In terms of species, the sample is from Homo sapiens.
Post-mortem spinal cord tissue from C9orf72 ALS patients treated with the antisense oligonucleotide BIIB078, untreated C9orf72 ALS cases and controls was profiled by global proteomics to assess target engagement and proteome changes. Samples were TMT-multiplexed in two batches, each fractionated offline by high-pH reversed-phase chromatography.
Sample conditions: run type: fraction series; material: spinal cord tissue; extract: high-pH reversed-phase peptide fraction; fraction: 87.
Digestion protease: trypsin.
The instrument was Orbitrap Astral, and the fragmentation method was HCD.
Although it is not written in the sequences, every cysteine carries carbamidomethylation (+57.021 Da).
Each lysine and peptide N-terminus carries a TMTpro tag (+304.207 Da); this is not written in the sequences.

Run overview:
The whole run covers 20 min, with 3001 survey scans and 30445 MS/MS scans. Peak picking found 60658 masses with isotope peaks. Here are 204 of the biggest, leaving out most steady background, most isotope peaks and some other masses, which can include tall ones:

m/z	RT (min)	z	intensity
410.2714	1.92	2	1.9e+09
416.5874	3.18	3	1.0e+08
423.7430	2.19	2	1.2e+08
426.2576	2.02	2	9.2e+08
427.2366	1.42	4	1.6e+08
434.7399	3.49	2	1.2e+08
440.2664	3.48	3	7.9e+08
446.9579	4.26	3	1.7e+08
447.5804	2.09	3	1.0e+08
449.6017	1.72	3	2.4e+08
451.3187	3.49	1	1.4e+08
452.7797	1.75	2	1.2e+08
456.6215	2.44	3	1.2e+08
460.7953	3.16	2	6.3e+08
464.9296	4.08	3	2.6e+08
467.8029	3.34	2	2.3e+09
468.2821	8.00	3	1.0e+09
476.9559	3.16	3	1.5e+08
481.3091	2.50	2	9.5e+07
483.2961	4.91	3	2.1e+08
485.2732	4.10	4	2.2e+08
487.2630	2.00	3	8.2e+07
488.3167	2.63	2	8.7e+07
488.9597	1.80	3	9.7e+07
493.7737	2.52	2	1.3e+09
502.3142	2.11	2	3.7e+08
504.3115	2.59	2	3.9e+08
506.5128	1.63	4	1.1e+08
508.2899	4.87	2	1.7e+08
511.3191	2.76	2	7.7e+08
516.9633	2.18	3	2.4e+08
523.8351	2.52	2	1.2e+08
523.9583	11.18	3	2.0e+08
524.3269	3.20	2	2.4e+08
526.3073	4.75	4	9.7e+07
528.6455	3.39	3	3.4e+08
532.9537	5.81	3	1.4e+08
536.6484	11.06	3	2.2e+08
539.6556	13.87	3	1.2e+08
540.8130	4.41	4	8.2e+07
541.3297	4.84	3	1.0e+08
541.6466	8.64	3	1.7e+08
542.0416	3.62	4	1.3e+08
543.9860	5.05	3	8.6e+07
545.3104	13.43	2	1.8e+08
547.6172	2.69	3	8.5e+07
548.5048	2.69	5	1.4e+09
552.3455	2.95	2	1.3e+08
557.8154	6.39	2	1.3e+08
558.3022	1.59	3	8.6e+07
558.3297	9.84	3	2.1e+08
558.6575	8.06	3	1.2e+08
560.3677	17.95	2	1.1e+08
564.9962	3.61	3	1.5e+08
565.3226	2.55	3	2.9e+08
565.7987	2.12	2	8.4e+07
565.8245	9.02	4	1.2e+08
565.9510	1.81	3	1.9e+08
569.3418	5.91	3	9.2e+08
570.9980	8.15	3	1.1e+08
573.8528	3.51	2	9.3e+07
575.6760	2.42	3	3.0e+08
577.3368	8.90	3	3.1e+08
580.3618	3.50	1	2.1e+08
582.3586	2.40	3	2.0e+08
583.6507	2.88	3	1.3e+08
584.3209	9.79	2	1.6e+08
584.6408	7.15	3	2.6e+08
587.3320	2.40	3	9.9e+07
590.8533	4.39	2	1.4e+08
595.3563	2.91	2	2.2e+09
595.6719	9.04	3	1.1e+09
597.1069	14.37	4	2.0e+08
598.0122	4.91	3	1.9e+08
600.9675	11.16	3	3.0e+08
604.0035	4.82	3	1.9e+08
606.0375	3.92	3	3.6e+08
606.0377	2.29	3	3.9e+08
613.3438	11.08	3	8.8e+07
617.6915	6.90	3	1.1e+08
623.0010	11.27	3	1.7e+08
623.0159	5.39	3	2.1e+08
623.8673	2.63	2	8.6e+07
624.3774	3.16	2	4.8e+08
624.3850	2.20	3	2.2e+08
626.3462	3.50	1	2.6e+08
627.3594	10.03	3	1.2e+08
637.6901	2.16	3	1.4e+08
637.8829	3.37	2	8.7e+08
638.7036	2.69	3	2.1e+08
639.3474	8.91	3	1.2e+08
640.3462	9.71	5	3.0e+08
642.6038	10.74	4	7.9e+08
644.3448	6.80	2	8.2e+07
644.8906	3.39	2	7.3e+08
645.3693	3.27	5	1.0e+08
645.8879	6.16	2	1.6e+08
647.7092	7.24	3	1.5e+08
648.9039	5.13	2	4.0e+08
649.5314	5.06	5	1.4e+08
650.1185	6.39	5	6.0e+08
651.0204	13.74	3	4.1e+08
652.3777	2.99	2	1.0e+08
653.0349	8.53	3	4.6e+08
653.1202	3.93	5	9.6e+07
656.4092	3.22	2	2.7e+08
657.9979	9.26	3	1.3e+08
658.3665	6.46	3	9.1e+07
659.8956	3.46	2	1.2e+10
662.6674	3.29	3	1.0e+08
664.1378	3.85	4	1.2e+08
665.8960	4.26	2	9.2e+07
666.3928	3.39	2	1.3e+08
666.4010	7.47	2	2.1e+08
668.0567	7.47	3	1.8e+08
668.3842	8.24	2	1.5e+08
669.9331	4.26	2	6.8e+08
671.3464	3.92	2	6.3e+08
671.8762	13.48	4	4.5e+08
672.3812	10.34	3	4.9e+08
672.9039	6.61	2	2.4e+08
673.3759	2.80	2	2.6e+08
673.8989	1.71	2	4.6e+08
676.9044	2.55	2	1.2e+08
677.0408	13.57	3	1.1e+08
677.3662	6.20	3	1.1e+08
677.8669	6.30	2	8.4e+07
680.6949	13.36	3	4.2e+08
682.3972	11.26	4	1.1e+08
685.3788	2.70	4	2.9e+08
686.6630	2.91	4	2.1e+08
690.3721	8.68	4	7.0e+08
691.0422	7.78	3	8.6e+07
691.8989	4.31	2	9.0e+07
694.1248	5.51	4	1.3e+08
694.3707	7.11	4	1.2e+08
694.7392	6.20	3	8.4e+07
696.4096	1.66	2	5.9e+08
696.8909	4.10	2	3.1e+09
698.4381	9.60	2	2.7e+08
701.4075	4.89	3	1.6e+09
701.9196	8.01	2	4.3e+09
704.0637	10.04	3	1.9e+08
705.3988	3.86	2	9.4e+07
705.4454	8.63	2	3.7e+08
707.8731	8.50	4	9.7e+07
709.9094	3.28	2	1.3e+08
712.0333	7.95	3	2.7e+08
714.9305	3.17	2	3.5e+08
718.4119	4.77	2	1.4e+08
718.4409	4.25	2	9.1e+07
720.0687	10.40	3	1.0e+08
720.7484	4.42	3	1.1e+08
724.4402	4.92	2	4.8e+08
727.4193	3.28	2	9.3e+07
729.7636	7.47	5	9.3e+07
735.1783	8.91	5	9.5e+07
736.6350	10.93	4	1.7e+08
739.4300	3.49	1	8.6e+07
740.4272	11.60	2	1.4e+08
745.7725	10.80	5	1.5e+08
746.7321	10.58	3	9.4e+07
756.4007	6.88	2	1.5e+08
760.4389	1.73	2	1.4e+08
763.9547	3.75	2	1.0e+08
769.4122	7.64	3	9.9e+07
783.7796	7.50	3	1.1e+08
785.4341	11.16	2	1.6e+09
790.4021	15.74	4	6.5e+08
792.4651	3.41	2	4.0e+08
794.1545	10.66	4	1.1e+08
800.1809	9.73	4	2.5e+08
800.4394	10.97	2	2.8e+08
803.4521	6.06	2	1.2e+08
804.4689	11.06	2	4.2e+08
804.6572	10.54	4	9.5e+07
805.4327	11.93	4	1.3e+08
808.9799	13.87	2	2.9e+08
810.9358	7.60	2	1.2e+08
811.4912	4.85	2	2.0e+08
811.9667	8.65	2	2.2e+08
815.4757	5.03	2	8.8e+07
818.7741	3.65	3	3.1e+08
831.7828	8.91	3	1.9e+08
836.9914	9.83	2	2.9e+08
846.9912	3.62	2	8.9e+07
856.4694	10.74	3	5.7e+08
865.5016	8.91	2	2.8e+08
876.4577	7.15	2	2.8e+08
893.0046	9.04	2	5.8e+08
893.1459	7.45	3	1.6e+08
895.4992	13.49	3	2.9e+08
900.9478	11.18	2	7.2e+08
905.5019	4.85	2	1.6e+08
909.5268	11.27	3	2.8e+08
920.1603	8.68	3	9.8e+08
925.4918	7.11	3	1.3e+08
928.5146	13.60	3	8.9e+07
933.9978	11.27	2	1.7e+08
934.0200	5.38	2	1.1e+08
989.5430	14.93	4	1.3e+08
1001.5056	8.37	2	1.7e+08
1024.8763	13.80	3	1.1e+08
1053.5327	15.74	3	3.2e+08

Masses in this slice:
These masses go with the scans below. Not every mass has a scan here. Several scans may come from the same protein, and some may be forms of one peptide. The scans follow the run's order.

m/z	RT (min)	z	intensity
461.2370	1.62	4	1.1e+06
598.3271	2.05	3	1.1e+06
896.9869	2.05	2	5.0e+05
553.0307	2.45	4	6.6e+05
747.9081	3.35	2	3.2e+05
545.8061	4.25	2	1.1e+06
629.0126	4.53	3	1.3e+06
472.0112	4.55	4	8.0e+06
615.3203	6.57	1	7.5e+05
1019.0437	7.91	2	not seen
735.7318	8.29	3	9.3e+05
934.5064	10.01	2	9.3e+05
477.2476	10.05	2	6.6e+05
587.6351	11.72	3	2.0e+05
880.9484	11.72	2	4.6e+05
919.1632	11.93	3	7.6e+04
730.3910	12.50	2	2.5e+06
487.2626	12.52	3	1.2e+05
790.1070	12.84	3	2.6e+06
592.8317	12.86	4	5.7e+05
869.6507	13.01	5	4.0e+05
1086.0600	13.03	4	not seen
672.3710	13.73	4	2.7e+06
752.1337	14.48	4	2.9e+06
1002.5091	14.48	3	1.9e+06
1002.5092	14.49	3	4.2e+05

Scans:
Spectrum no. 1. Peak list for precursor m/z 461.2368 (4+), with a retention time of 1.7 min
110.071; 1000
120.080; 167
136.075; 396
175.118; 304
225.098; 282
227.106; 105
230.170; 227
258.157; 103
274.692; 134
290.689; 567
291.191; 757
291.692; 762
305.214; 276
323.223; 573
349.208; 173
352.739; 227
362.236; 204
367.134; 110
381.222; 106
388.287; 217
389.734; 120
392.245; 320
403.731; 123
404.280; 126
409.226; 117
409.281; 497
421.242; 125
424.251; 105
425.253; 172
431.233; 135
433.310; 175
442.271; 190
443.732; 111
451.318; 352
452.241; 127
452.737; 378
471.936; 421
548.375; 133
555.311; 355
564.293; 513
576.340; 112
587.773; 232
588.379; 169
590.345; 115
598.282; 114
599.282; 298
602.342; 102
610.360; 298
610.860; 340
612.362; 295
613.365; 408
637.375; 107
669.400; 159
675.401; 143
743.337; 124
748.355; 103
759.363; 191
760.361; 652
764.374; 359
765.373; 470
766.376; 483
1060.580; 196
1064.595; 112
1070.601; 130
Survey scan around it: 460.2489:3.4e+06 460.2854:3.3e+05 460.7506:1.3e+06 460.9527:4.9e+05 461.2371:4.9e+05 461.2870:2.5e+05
Marked peaks:
451.318 → y1 +K
588.379 → y2 +H
587.773 → y6^2
392.245 → b1 +S
555.311 → b2 +Y
433.310 → y1-H2O
110.071 → immonium H
136.075 → immonium Y
305.214 → intact tag
Peptide matches: {"SYLCCEHHK": "99%"}
From: eEF1A lysine and N-terminal methyltransferase (METTL13, Q8N6R0)

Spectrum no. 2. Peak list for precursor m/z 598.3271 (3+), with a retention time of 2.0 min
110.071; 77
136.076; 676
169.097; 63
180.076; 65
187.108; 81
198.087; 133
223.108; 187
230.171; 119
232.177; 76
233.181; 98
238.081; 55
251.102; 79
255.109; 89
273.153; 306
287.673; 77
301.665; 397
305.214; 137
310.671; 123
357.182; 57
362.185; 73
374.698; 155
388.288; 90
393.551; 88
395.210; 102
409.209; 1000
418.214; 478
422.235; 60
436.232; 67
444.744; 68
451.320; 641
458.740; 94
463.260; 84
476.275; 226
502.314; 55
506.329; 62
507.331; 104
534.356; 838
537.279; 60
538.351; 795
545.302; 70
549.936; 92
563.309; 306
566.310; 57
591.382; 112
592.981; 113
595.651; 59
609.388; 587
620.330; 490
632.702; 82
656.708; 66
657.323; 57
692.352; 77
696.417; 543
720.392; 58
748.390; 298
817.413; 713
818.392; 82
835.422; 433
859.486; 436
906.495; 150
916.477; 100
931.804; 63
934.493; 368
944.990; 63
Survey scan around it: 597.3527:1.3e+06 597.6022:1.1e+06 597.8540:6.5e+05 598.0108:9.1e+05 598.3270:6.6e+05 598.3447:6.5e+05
Marked peaks:
451.320 → y1 +K
538.351 → y2 +S
609.388 → y3 +A
696.417 → y4 +S
859.486 → y5 +Y
476.275 → b2 +GN
563.309 → b3 +S
620.330 → b4 +G
748.390 → b5 +Q
835.422 → b6 +S
934.493 → b7 +V
591.382 → y3-H2O
545.302 → b3-H2O
817.413 → b6-H2O
818.392 → b6-NH3
916.477 → b7-H2O
720.392 → a5
906.495 → a7
169.097 → internal SV-H2O
187.108 → internal SV
223.108 → internal YS-CO
251.102 → internal YS
136.076 → immonium Y
305.214 → intact tag
Peptide matches: {"GNSGQSVYSASK": "99%"}
From: 3-oxoacyl-[acyl-carrier-protein] reductase (CBR4, Q8N4T8)

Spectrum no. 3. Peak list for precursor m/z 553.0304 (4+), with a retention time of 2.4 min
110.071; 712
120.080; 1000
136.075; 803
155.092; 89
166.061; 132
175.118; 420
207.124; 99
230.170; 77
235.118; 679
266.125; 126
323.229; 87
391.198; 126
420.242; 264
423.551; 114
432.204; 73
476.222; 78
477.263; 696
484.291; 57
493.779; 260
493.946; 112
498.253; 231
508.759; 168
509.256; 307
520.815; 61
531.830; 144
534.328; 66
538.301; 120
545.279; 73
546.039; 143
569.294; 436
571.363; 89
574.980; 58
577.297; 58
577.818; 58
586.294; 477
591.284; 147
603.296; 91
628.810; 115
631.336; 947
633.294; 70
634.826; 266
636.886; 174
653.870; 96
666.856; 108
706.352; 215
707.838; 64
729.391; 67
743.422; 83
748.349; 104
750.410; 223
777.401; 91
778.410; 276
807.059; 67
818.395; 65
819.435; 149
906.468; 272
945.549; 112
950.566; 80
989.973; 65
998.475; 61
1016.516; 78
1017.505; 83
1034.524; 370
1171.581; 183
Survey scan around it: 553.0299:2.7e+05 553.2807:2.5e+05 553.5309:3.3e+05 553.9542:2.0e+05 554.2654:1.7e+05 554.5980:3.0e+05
Marked peaks:
175.118 → y1 +R
498.253 → y3 +WH
569.294 → y4 +A
706.352 → y5 +H
819.435 → y6 +L
906.468 → y7 +S
1034.524 → y8 +Q
1171.581 → y9 +H
586.294 → y9^2
391.198 → y9^3
634.826 → y10^2 +P
423.551 → y10^3
818.395 → y13^2 +GFY
420.242 → b1 +D
477.263 → b2 +G
631.336 → b4 +PG
778.410 → b5 +F
1016.516 → y8-H2O
1017.505 → y8-NH3
508.759 → y8-H2O^2
509.256 → y8-NH3^2
577.297 → y9-H2O^2
707.838 → y11-NH3^2
750.410 → a5
207.124 → internal PH-CO
235.118 → internal PH
266.125 → internal HQ
110.071 → immonium H
120.080 → immonium F
136.075 → immonium Y
Peptide matches: {"DGPGFYPHQSLHAWHR": "99%"}
From: Leucine-rich repeat LGI family member 4 (LGI4, Q8N135)

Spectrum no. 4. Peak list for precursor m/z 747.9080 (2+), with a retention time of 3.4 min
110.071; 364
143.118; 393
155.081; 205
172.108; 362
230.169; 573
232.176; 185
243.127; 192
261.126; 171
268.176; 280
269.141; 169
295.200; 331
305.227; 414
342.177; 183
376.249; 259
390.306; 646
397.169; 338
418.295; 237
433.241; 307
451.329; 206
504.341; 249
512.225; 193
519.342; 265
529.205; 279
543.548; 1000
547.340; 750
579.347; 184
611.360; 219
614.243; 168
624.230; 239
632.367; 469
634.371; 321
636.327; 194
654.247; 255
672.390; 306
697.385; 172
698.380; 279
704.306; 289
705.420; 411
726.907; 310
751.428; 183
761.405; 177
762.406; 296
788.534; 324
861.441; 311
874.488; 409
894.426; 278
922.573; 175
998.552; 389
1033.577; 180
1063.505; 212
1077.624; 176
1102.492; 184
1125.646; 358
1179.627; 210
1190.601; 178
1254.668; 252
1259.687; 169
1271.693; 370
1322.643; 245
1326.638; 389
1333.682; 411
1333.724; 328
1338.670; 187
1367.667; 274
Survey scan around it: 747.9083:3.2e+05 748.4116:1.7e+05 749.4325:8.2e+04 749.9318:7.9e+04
Marked peaks:
698.380 → y3 +SCK
861.441 → y4 +Y
418.295 → b1 +I
547.340 → b2 +E
634.371 → b3 +S
390.306 → a1
519.342 → a2
Peptide matches: {"IESYSCK": "95%"}
From: Repressor of RNA polymerase III transcription MAF1 homolog (MAF1, Q9H063)

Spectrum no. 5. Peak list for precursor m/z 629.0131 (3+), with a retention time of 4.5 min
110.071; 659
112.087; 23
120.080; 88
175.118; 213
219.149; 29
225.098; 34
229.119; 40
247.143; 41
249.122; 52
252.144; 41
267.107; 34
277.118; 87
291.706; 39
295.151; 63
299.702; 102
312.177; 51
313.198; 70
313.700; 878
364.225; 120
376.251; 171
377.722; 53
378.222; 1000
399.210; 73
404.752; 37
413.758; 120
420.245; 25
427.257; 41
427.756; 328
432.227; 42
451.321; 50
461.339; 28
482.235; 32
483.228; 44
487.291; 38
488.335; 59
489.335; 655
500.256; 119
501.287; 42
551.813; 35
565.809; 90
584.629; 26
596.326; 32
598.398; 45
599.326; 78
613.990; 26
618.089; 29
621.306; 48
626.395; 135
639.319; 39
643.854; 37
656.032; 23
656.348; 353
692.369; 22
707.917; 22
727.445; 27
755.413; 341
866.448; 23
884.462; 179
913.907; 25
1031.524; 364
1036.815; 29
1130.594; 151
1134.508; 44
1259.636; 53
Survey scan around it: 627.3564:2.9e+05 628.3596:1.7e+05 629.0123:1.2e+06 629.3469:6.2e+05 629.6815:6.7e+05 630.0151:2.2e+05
Marked peaks:
175.118 → y1 +R
312.177 → y2 +H
399.210 → y3 +S
500.256 → y4 +T
599.326 → y5 +V
656.348 → y6 +G
755.413 → y7 +V
884.462 → y8 +E
1031.524 → y9 +F
1259.636 → y11 +EV
376.251 → b1 +A
489.335 → b2 +I
626.395 → b3 +H
313.700 → b3^2
378.222 → b4^2 +E
427.756 → b5^2 +V
501.287 → b6^2 +F
565.809 → b7^2 +E
643.854 → b9^2 +VG
295.151 → y2-NH3
483.228 → y4-NH3
639.319 → y6-NH3
866.448 → y8-H2O
461.339 → a2
598.398 → a3
219.149 → internal VF-CO
225.098 → internal SH
229.119 → internal EV
247.143 → internal VF
249.122 → internal FE-CO
267.107 → internal HE
277.118 → internal FE
110.071 → immonium H
112.087 → immonium R-NH3
120.080 → immonium F
Peptide matches: {"AIHEVFEVGVTSHR": "99%"}
From: Ras-related GTP-binding protein C (RRAGC, Q9HB90)

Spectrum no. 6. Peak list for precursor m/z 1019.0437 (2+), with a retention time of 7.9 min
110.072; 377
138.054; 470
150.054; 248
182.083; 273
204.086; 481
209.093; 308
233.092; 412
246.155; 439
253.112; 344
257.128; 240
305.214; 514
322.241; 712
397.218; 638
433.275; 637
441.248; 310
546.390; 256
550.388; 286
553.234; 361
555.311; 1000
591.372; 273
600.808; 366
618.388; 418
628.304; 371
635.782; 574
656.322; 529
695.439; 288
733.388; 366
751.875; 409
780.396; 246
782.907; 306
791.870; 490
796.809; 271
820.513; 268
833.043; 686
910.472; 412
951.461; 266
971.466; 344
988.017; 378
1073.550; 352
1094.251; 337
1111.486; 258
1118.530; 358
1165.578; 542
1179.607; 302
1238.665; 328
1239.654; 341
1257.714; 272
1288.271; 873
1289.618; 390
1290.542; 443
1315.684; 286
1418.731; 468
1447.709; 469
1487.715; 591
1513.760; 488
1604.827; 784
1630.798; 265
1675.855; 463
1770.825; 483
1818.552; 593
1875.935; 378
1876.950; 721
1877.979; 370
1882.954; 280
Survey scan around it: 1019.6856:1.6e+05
Marked peaks:
246.155 → y2 +AR
1418.731 → y12
1604.827 → y13 +W
433.275 → b1 +Q
910.472 → b4 +WYQ
555.311 → y10-H2O^2
1238.665 → y11-NH3
305.214 → intact tag
Peptide matches: {"QWYQQQLALAQEAR": "90%"}
From: Golgin subfamily A member 3 (GOLGA3, Q08378)

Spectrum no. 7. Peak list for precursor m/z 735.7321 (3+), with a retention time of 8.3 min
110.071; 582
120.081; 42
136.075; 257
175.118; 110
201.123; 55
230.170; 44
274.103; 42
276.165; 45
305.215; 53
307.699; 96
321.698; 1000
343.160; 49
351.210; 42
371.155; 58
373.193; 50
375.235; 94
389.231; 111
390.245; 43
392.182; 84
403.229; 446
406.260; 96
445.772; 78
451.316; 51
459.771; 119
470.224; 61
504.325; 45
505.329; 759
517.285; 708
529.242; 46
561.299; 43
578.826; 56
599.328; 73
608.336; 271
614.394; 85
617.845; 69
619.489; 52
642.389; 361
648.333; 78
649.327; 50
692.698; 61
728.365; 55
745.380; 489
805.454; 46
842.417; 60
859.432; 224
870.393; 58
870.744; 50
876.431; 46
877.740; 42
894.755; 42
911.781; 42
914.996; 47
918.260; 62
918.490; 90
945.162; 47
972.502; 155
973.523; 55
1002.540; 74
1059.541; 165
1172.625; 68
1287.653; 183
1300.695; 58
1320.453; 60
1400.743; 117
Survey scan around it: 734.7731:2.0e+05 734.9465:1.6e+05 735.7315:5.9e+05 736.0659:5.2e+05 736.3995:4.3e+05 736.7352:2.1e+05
Marked peaks:
175.118 → y1 +R
276.165 → y2 +T
375.235 → y3 +V
561.299 → y5 +GE
648.333 → y6 +S
745.380 → y7 +P
373.193 → y7^2
859.432 → y8 +N
972.502 → y9 +L
1059.541 → y10 +S
1172.625 → y11 +L
1287.653 → y12 +D
1400.743 → y13 +L
406.260 → b1 +T
505.329 → b2 +V
642.389 → b3 +H
321.698 → b3^2
805.454 → b4 +Y
403.229 → b4^2
459.771 → b5^2 +L
517.285 → b6^2 +D
842.417 → y15-NH3^2
608.336 → b8-H2O^2
614.394 → a3
201.123 → internal LS
274.103 → internal SGE
371.155 → internal PSGE
392.182 → internal YLD
470.224 → internal PSGEV
529.242 → internal HYLD
110.071 → immonium H
136.075 → immonium Y
305.215 → intact tag
Peptide matches: {"TVHYLDLSLNPSGEVTR": "99%"}
From: CD166 antigen (ALCAM, Q13740)

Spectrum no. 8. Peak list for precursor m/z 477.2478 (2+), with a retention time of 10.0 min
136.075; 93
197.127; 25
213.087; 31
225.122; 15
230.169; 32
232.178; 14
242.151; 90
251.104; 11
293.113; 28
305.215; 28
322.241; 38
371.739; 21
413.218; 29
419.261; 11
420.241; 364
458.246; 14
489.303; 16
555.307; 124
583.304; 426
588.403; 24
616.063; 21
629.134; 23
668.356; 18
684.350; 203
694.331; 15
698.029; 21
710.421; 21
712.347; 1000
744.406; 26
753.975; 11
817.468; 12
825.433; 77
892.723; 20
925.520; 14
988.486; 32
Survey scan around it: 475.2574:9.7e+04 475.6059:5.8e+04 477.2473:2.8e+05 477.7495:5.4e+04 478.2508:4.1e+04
Marked peaks: no assignments
Peptide matches: no reliable match

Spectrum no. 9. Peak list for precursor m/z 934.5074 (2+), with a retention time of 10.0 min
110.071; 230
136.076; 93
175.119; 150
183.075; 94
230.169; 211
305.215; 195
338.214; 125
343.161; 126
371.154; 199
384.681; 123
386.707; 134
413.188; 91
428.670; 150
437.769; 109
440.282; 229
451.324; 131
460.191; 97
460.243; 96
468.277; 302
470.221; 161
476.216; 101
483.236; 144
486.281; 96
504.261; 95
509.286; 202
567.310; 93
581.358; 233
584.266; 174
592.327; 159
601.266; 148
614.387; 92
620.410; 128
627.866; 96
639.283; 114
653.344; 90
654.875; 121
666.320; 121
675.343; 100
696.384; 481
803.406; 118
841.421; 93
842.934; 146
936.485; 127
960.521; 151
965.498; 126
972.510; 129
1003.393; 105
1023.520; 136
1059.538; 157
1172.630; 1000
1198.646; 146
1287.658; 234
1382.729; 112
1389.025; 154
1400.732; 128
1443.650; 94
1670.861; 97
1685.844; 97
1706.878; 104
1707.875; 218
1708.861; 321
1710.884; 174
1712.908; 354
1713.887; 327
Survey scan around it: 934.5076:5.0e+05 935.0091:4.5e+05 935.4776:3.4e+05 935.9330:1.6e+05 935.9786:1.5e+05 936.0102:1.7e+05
Compared with scan 7, this peptide measures about 337.17 Da lighter. Recurring here: scan 7's y1, y9, y10, y11, y12 and y13. Moved by the same mass: scan 7's b4 to 468.277 (b1 here).
Marked peaks:
175.119 → y1 +R
972.510 → y9
1059.538 → y10 +S
1172.630 → y11 +L
1287.658 → y12 +D
1400.732 → y13 +L
468.277 → b1 +Y
581.358 → b2 +L
696.384 → b3 +D
841.421 → y8-H2O
1382.729 → y13-H2O
440.282 → a1
371.154 → internal PSGE
470.221 → internal PSGEV
136.076 → immonium Y
305.215 → intact tag
Peptide matches: {"YLDLSLNPSGEVTR": "80%"}
From: CD166 antigen (ALCAM, Q13740), if the peptide is right

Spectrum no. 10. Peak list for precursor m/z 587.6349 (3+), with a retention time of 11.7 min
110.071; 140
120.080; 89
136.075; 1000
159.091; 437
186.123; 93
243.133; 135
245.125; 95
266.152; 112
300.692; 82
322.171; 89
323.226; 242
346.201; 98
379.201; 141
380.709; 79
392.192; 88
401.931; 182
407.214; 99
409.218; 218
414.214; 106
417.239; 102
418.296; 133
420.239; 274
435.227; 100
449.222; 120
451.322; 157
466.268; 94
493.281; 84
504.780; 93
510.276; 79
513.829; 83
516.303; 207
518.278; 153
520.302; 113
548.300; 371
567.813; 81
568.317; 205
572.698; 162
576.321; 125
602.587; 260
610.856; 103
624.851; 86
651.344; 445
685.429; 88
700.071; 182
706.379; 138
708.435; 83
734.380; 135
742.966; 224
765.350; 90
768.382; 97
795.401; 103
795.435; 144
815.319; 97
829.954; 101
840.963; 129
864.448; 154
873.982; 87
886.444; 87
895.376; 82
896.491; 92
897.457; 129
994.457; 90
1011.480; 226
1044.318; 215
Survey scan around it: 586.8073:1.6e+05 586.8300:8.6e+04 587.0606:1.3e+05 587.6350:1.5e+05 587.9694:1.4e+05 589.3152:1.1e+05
Marked peaks:
409.218 → y3 +FSR
651.344 → y5 +LE
864.448 → y7 +NV
420.239 → b1 +D
548.300 → b2 +Q
734.380 → b3 +W
1011.480 → b5 +YN
245.125 → y2-NH3
392.192 → y3-NH3
994.457 → b5-NH3
520.302 → a2
706.379 → a3
243.133 → internal LE
120.080 → immonium F
136.075 → immonium Y
159.091 → immonium W
Peptide matches: {"DQWYNVLEFSR": "99%"}
From: DCN1-like protein 5 (DCUN1D5, Q9BTE7)

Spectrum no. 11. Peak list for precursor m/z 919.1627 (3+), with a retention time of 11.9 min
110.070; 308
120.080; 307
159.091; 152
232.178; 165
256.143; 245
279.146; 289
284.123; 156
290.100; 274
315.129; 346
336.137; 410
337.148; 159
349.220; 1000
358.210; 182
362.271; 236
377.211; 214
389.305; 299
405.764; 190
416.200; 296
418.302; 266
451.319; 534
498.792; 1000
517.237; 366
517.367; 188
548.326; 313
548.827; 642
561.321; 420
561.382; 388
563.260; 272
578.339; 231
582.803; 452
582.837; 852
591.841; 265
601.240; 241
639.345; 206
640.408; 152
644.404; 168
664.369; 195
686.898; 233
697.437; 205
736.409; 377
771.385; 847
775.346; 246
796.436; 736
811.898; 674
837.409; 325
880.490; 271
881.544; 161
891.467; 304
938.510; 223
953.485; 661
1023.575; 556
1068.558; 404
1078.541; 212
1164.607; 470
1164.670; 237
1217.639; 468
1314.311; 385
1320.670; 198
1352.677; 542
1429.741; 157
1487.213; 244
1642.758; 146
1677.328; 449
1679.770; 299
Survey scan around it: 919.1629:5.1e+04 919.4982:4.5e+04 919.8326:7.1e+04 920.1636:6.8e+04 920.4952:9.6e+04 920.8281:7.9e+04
Marked peaks:
451.319 → y1 +K
938.510 → y6
1164.607 → y8 +PE
582.803 → y8^2
697.437 → b4
349.220 → b4^2
405.764 → b5^2 +I
881.544 → b6 +A
498.792 → b7^2 +D
548.326 → b8^2 +V
591.841 → b9^2 +S
796.436 → b12^2 +YFV
1164.670 → b9-H2O
582.837 → b9-H2O^2
664.369 → b10-H2O^2
284.123 → internal PEG
110.070 → immonium H
120.080 → immonium F
Peptide matches: {"VGVHIADVSYFVPEGSDLDK": "90%"}
From: DIS3-like exonuclease 2 (DIS3L2, Q8IYB7)

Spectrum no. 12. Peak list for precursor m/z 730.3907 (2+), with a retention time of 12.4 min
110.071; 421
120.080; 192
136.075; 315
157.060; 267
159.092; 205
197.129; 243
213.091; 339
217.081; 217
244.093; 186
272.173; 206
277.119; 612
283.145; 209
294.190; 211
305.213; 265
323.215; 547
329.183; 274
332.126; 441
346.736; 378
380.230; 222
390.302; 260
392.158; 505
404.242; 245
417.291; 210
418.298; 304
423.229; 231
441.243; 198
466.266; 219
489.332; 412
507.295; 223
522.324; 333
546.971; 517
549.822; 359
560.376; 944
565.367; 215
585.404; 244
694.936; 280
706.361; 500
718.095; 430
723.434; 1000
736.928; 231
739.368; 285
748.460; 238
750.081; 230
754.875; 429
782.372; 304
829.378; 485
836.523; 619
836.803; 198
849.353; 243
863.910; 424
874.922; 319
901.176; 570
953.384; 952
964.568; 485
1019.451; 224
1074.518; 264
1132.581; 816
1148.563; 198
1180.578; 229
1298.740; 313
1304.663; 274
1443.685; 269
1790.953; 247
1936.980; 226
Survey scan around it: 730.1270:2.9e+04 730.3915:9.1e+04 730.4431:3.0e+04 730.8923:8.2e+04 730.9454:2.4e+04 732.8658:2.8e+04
Marked peaks:
418.298 → b1 +I
489.332 → b2 +A
560.376 → b3 +A
723.434 → b4 +Y
836.523 → b5 +L
964.568 → b6 +Q
277.119 → y2-NH3
390.302 → a1
329.183 → internal LQS
120.080 → immonium F
136.075 → immonium Y
305.213 → intact tag
Peptide matches: {"IAAYLQSDQF": "98%"}
From: Glutathione S-transferase Mu 3 (GSTM3, P21266)

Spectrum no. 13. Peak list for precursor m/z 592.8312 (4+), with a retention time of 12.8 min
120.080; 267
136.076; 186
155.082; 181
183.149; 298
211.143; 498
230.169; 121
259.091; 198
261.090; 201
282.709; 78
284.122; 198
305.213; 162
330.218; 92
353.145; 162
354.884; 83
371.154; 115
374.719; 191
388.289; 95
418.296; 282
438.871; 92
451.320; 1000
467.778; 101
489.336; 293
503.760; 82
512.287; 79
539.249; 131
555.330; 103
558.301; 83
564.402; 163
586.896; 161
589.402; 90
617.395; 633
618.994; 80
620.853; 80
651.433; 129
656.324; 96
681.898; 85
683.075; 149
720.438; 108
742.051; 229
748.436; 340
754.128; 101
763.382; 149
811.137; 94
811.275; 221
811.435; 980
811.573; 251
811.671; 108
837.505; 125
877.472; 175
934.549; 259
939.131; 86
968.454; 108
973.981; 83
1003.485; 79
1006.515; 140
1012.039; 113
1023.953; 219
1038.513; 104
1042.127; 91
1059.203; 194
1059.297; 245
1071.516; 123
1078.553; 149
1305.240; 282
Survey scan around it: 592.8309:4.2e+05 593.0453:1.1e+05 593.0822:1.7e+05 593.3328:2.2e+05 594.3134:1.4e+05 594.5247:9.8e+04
Marked peaks:
451.320 → y1 +K
564.402 → y2 +I
282.709 → y2^2
651.433 → y3 +S
837.505 → y5 +GE
934.549 → y6 +P
467.778 → y6^2
681.898 → y10^2
418.296 → b1 +L
489.336 → b2 +A
617.395 → b3 +Q
748.436 → b4 +M
877.472 → b5 +E
1006.515 → b6 +E
589.402 → a3
720.438 → a4
284.122 → internal PGE
371.154 → internal PGES
512.287 → internal PLFPG
120.080 → immonium F
305.213 → intact tag
Peptide matches: {"LAQMEEAPLFPGESIK": "99%"}
From: Phosphatidylinositol-3-phosphate phosphatase MTMR1 (MTMR1, Q13613)

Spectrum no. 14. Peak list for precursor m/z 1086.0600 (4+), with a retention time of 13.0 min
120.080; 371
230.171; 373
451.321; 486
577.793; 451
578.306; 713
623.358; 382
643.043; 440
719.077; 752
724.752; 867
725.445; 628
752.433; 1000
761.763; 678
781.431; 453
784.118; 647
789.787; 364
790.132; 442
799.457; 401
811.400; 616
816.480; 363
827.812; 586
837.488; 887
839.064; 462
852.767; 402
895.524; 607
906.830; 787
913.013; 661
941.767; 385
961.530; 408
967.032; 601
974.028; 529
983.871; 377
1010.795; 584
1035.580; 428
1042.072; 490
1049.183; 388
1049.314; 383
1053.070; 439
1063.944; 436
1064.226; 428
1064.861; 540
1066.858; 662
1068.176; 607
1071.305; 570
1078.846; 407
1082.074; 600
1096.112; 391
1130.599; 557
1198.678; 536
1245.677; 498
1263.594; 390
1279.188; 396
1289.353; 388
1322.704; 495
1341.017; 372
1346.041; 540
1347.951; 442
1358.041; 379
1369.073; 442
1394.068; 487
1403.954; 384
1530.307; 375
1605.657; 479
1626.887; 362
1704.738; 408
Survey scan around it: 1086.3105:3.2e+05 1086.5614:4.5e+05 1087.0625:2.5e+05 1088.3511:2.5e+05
Marked peaks:
1605.657 → y14
1704.738 → y15 +V
895.524 → b10^2
643.043 → b11^3 +H
719.077 → b13^3 +LD
761.763 → b14^3 +Q
1198.678 → b15^2 +L
799.457 → b15^3
120.080 → immonium F
Peptide matches: {"KPLNFQNLPEHLDQLLQVDNEEEESQGQVEGR": "55%", "QYDRDHSGSLGSSQLRGALQAAGFQLNEQLYQMIVR": "5%"}
More than one sequence is compatible with the scan.
From: E3 ubiquitin-protein ligase RNF123 (RNF123, Q5XPI4), if the peptide is right

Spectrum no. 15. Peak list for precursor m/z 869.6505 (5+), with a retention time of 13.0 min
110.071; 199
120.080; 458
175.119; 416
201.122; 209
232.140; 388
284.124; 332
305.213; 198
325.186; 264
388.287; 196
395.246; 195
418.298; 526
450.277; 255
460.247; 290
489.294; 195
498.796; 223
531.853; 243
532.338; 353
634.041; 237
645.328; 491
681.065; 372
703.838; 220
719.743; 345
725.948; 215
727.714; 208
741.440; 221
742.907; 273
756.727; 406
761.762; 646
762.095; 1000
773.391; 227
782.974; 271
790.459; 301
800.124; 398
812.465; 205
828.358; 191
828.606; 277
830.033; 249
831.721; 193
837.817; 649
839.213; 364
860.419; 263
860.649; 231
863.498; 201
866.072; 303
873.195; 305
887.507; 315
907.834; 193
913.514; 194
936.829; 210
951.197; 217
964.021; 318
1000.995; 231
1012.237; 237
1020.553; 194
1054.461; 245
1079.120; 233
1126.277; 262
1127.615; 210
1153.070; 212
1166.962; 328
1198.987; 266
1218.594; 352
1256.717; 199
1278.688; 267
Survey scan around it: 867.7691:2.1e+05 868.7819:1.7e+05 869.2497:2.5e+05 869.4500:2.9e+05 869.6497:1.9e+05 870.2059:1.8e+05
Marked peaks:
175.119 → y1 +R
232.140 → y2 +G
460.247 → y4 +VE
645.328 → y6 +GQ
773.391 → y7 +Q
860.419 → y8 +S
725.948 → b7^2
761.762 → b14^3
951.197 → b19^3
325.186 → internal PLN
110.071 → immonium H
120.080 → immonium F
305.213 → intact tag
762.095 → b14^3 iso1
Peptide matches: {"KPLNFQNLPEHLDQLLQVDNEEEESQGQVEGR via the M+3 peak": "45%", "KPLN(+0.98)FQNLPEHLDQLLQVDNEEEESQGQVEGR via the M+2 peak": "10%"}
Deamidation and a 13C precursor both add about 1 Da.
From: E3 ubiquitin-protein ligase RNF123 (RNF123, Q5XPI4), if the peptide is right

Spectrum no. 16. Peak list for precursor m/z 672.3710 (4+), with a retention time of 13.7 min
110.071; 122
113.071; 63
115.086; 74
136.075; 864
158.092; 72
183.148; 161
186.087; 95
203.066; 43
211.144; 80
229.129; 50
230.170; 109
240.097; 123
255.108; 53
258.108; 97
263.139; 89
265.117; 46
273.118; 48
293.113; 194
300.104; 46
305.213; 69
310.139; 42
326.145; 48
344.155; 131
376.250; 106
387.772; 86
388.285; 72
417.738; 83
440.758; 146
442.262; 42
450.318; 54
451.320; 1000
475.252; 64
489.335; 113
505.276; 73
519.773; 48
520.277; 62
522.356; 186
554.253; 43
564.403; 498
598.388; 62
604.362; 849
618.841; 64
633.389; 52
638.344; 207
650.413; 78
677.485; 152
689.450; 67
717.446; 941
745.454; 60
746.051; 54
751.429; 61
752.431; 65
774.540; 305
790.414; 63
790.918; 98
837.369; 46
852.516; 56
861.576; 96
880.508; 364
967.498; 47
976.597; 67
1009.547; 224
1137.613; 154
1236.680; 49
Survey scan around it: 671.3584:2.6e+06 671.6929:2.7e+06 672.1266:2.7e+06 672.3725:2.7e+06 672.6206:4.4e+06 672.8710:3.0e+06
Marked peaks:
451.320 → y1 +K
564.403 → y2 +L
677.485 → y3 +L
774.540 → y4 +P
387.772 → y4^2
861.576 → y5 +S
976.597 → y6 +D
376.250 → b1 +A
489.335 → b2 +I
604.362 → b3 +D
717.446 → b4 +I
880.508 → b5 +Y
1009.547 → b6 +E
1137.613 → b7 +Q
1236.680 → b8 +V
638.344 → y9-NH3^2
689.450 → a4
852.516 → a5
158.092 → internal NA-CO
183.148 → internal PL-CO
186.087 → internal NA
203.066 → internal DS
211.144 → internal PL
240.097 → internal EQ-H2O
255.108 → internal GTN-H2O
258.108 → internal EQ
265.117 → internal YE-CO
273.118 → internal GTN
293.113 → internal YE
344.155 → internal GTNA
136.075 → immonium Y
305.213 → intact tag
Peptide matches: {"AIDIYEQVGTNAMDSPLLK": "99%"}
From: Alpha-soluble NSF attachment protein (NAPA, P54920)

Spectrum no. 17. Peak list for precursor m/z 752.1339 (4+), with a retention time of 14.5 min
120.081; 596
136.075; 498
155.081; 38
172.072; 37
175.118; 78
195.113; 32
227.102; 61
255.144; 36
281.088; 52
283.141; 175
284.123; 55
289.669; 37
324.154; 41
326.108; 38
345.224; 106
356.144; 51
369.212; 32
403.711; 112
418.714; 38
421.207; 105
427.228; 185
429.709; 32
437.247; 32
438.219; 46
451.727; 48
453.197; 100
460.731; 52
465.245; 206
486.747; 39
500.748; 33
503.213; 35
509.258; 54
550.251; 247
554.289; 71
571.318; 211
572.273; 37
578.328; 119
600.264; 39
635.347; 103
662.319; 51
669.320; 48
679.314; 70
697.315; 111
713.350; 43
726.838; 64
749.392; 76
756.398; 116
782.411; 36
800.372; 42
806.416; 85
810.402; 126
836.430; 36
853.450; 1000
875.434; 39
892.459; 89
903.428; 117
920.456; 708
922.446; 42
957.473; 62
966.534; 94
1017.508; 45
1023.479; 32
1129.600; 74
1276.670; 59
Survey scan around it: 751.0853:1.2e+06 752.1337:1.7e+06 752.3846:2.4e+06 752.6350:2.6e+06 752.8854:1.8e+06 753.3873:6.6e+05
Marked peaks:
175.118 → y1 +R
345.224 → y3 +GI
571.318 → y5 +PE
756.398 → y7 +GQ
853.450 → y8 +P
427.228 → y8^2
966.534 → y9 +L
1129.600 → y10 +Y
1276.670 → y11 +F
465.245 → b1 +C
578.328 → b2 +L
635.347 → b3 +G
749.392 → b4 +N
806.416 → b5 +G
920.456 → b6 +N
1017.508 → b7 +P
554.289 → y5-NH3
836.430 → y8-NH3
418.714 → y8-NH3^2
903.428 → b6-NH3
437.247 → a1
892.459 → a6
155.081 → internal PG
172.072 → internal GN
195.113 → internal PP
227.102 → internal PE
283.141 → internal PGQ
284.123 → internal PEG
324.154 → internal PPE
356.144 → internal PEE
421.207 → internal PPPE
453.197 → internal PPEE
503.213 → internal PEEF
550.251 → internal PPPEE
600.264 → internal PPEEF
697.315 → internal PPPEEF
713.350 → internal PPEEFL
120.081 → immonium F
136.075 → immonium Y
Peptide matches: {"CLGNGNPPPEEFLFYLPGQPEGIR": "99%"}
From: CD166 antigen (ALCAM, Q13740)

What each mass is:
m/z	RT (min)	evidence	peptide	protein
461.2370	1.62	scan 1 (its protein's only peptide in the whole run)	SYLCCEHHK	METTL13 (rests on one peptide)
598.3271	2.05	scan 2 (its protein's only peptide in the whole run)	GNSGQSVYSASK	CBR4 (rests on one peptide)
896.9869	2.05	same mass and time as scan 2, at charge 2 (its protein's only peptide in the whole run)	GNSGQSVYSASK	CBR4 (rests on one peptide)
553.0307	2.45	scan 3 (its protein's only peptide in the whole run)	DGPGFYPHQSLHAWHR	LGI4 (rests on one peptide)
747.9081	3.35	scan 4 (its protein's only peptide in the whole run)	IESYSCK	MAF1 (rests on one peptide)
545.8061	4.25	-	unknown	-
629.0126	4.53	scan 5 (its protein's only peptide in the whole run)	AIHEVFEVGVTSHR	RRAGC (rests on one peptide)
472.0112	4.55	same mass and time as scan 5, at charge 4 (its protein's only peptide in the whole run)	AIHEVFEVGVTSHR	RRAGC (rests on one peptide)
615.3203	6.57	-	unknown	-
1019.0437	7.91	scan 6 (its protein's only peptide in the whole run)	QWYQQQLALAQEAR	GOLGA3 (rests on one peptide)
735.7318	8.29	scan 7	TVHYLDLSLNPSGEVTR	ALCAM
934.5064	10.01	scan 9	YLDLSLNPSGEVTR (uncertain)	ALCAM, if the peptide is right
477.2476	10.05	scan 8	unknown	-
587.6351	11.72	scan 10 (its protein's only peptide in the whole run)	DQWYNVLEFSR	DCUN1D5 (rests on one peptide)
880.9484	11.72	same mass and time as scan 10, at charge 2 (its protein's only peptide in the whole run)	DQWYNVLEFSR	DCUN1D5 (rests on one peptide)
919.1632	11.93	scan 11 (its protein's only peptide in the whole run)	VGVHIADVSYFVPEGSDLDK	DIS3L2 (rests on one peptide)
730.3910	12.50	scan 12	IAAYLQSDQF	GSTM3
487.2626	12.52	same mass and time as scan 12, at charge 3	IAAYLQSDQF	GSTM3
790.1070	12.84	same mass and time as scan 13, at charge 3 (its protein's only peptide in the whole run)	LAQMEEAPLFPGESIK	MTMR1 (rests on one peptide)
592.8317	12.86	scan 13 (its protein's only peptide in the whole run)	LAQMEEAPLFPGESIK	MTMR1 (rests on one peptide)
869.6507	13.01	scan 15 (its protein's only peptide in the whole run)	KPLNFQNLPEHLDQLLQVDNEEEESQGQVEGR via the M+3 peak (only a guess)	RNF123, if the peptide is right (rests on one peptide)
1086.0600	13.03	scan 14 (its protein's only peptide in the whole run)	KPLNFQNLPEHLDQLLQVDNEEEESQGQVEGR (uncertain)	RNF123, if the peptide is right (rests on one peptide)
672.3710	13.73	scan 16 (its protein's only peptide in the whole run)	AIDIYEQVGTNAMDSPLLK	NAPA (rests on one peptide)
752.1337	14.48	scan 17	CLGNGNPPPEEFLFYLPGQPEGIR	ALCAM
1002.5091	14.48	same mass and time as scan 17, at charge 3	CLGNGNPPPEEFLFYLPGQPEGIR	ALCAM
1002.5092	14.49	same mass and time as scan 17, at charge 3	CLGNGNPPPEEFLFYLPGQPEGIR	ALCAM

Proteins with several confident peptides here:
- Scans 7 and 17: 2 peptides of CD166 antigen (ALCAM, Q13740). These scans cover residues 270-293 and 328-344 of its 583 residues. Scan 9 may belong here too.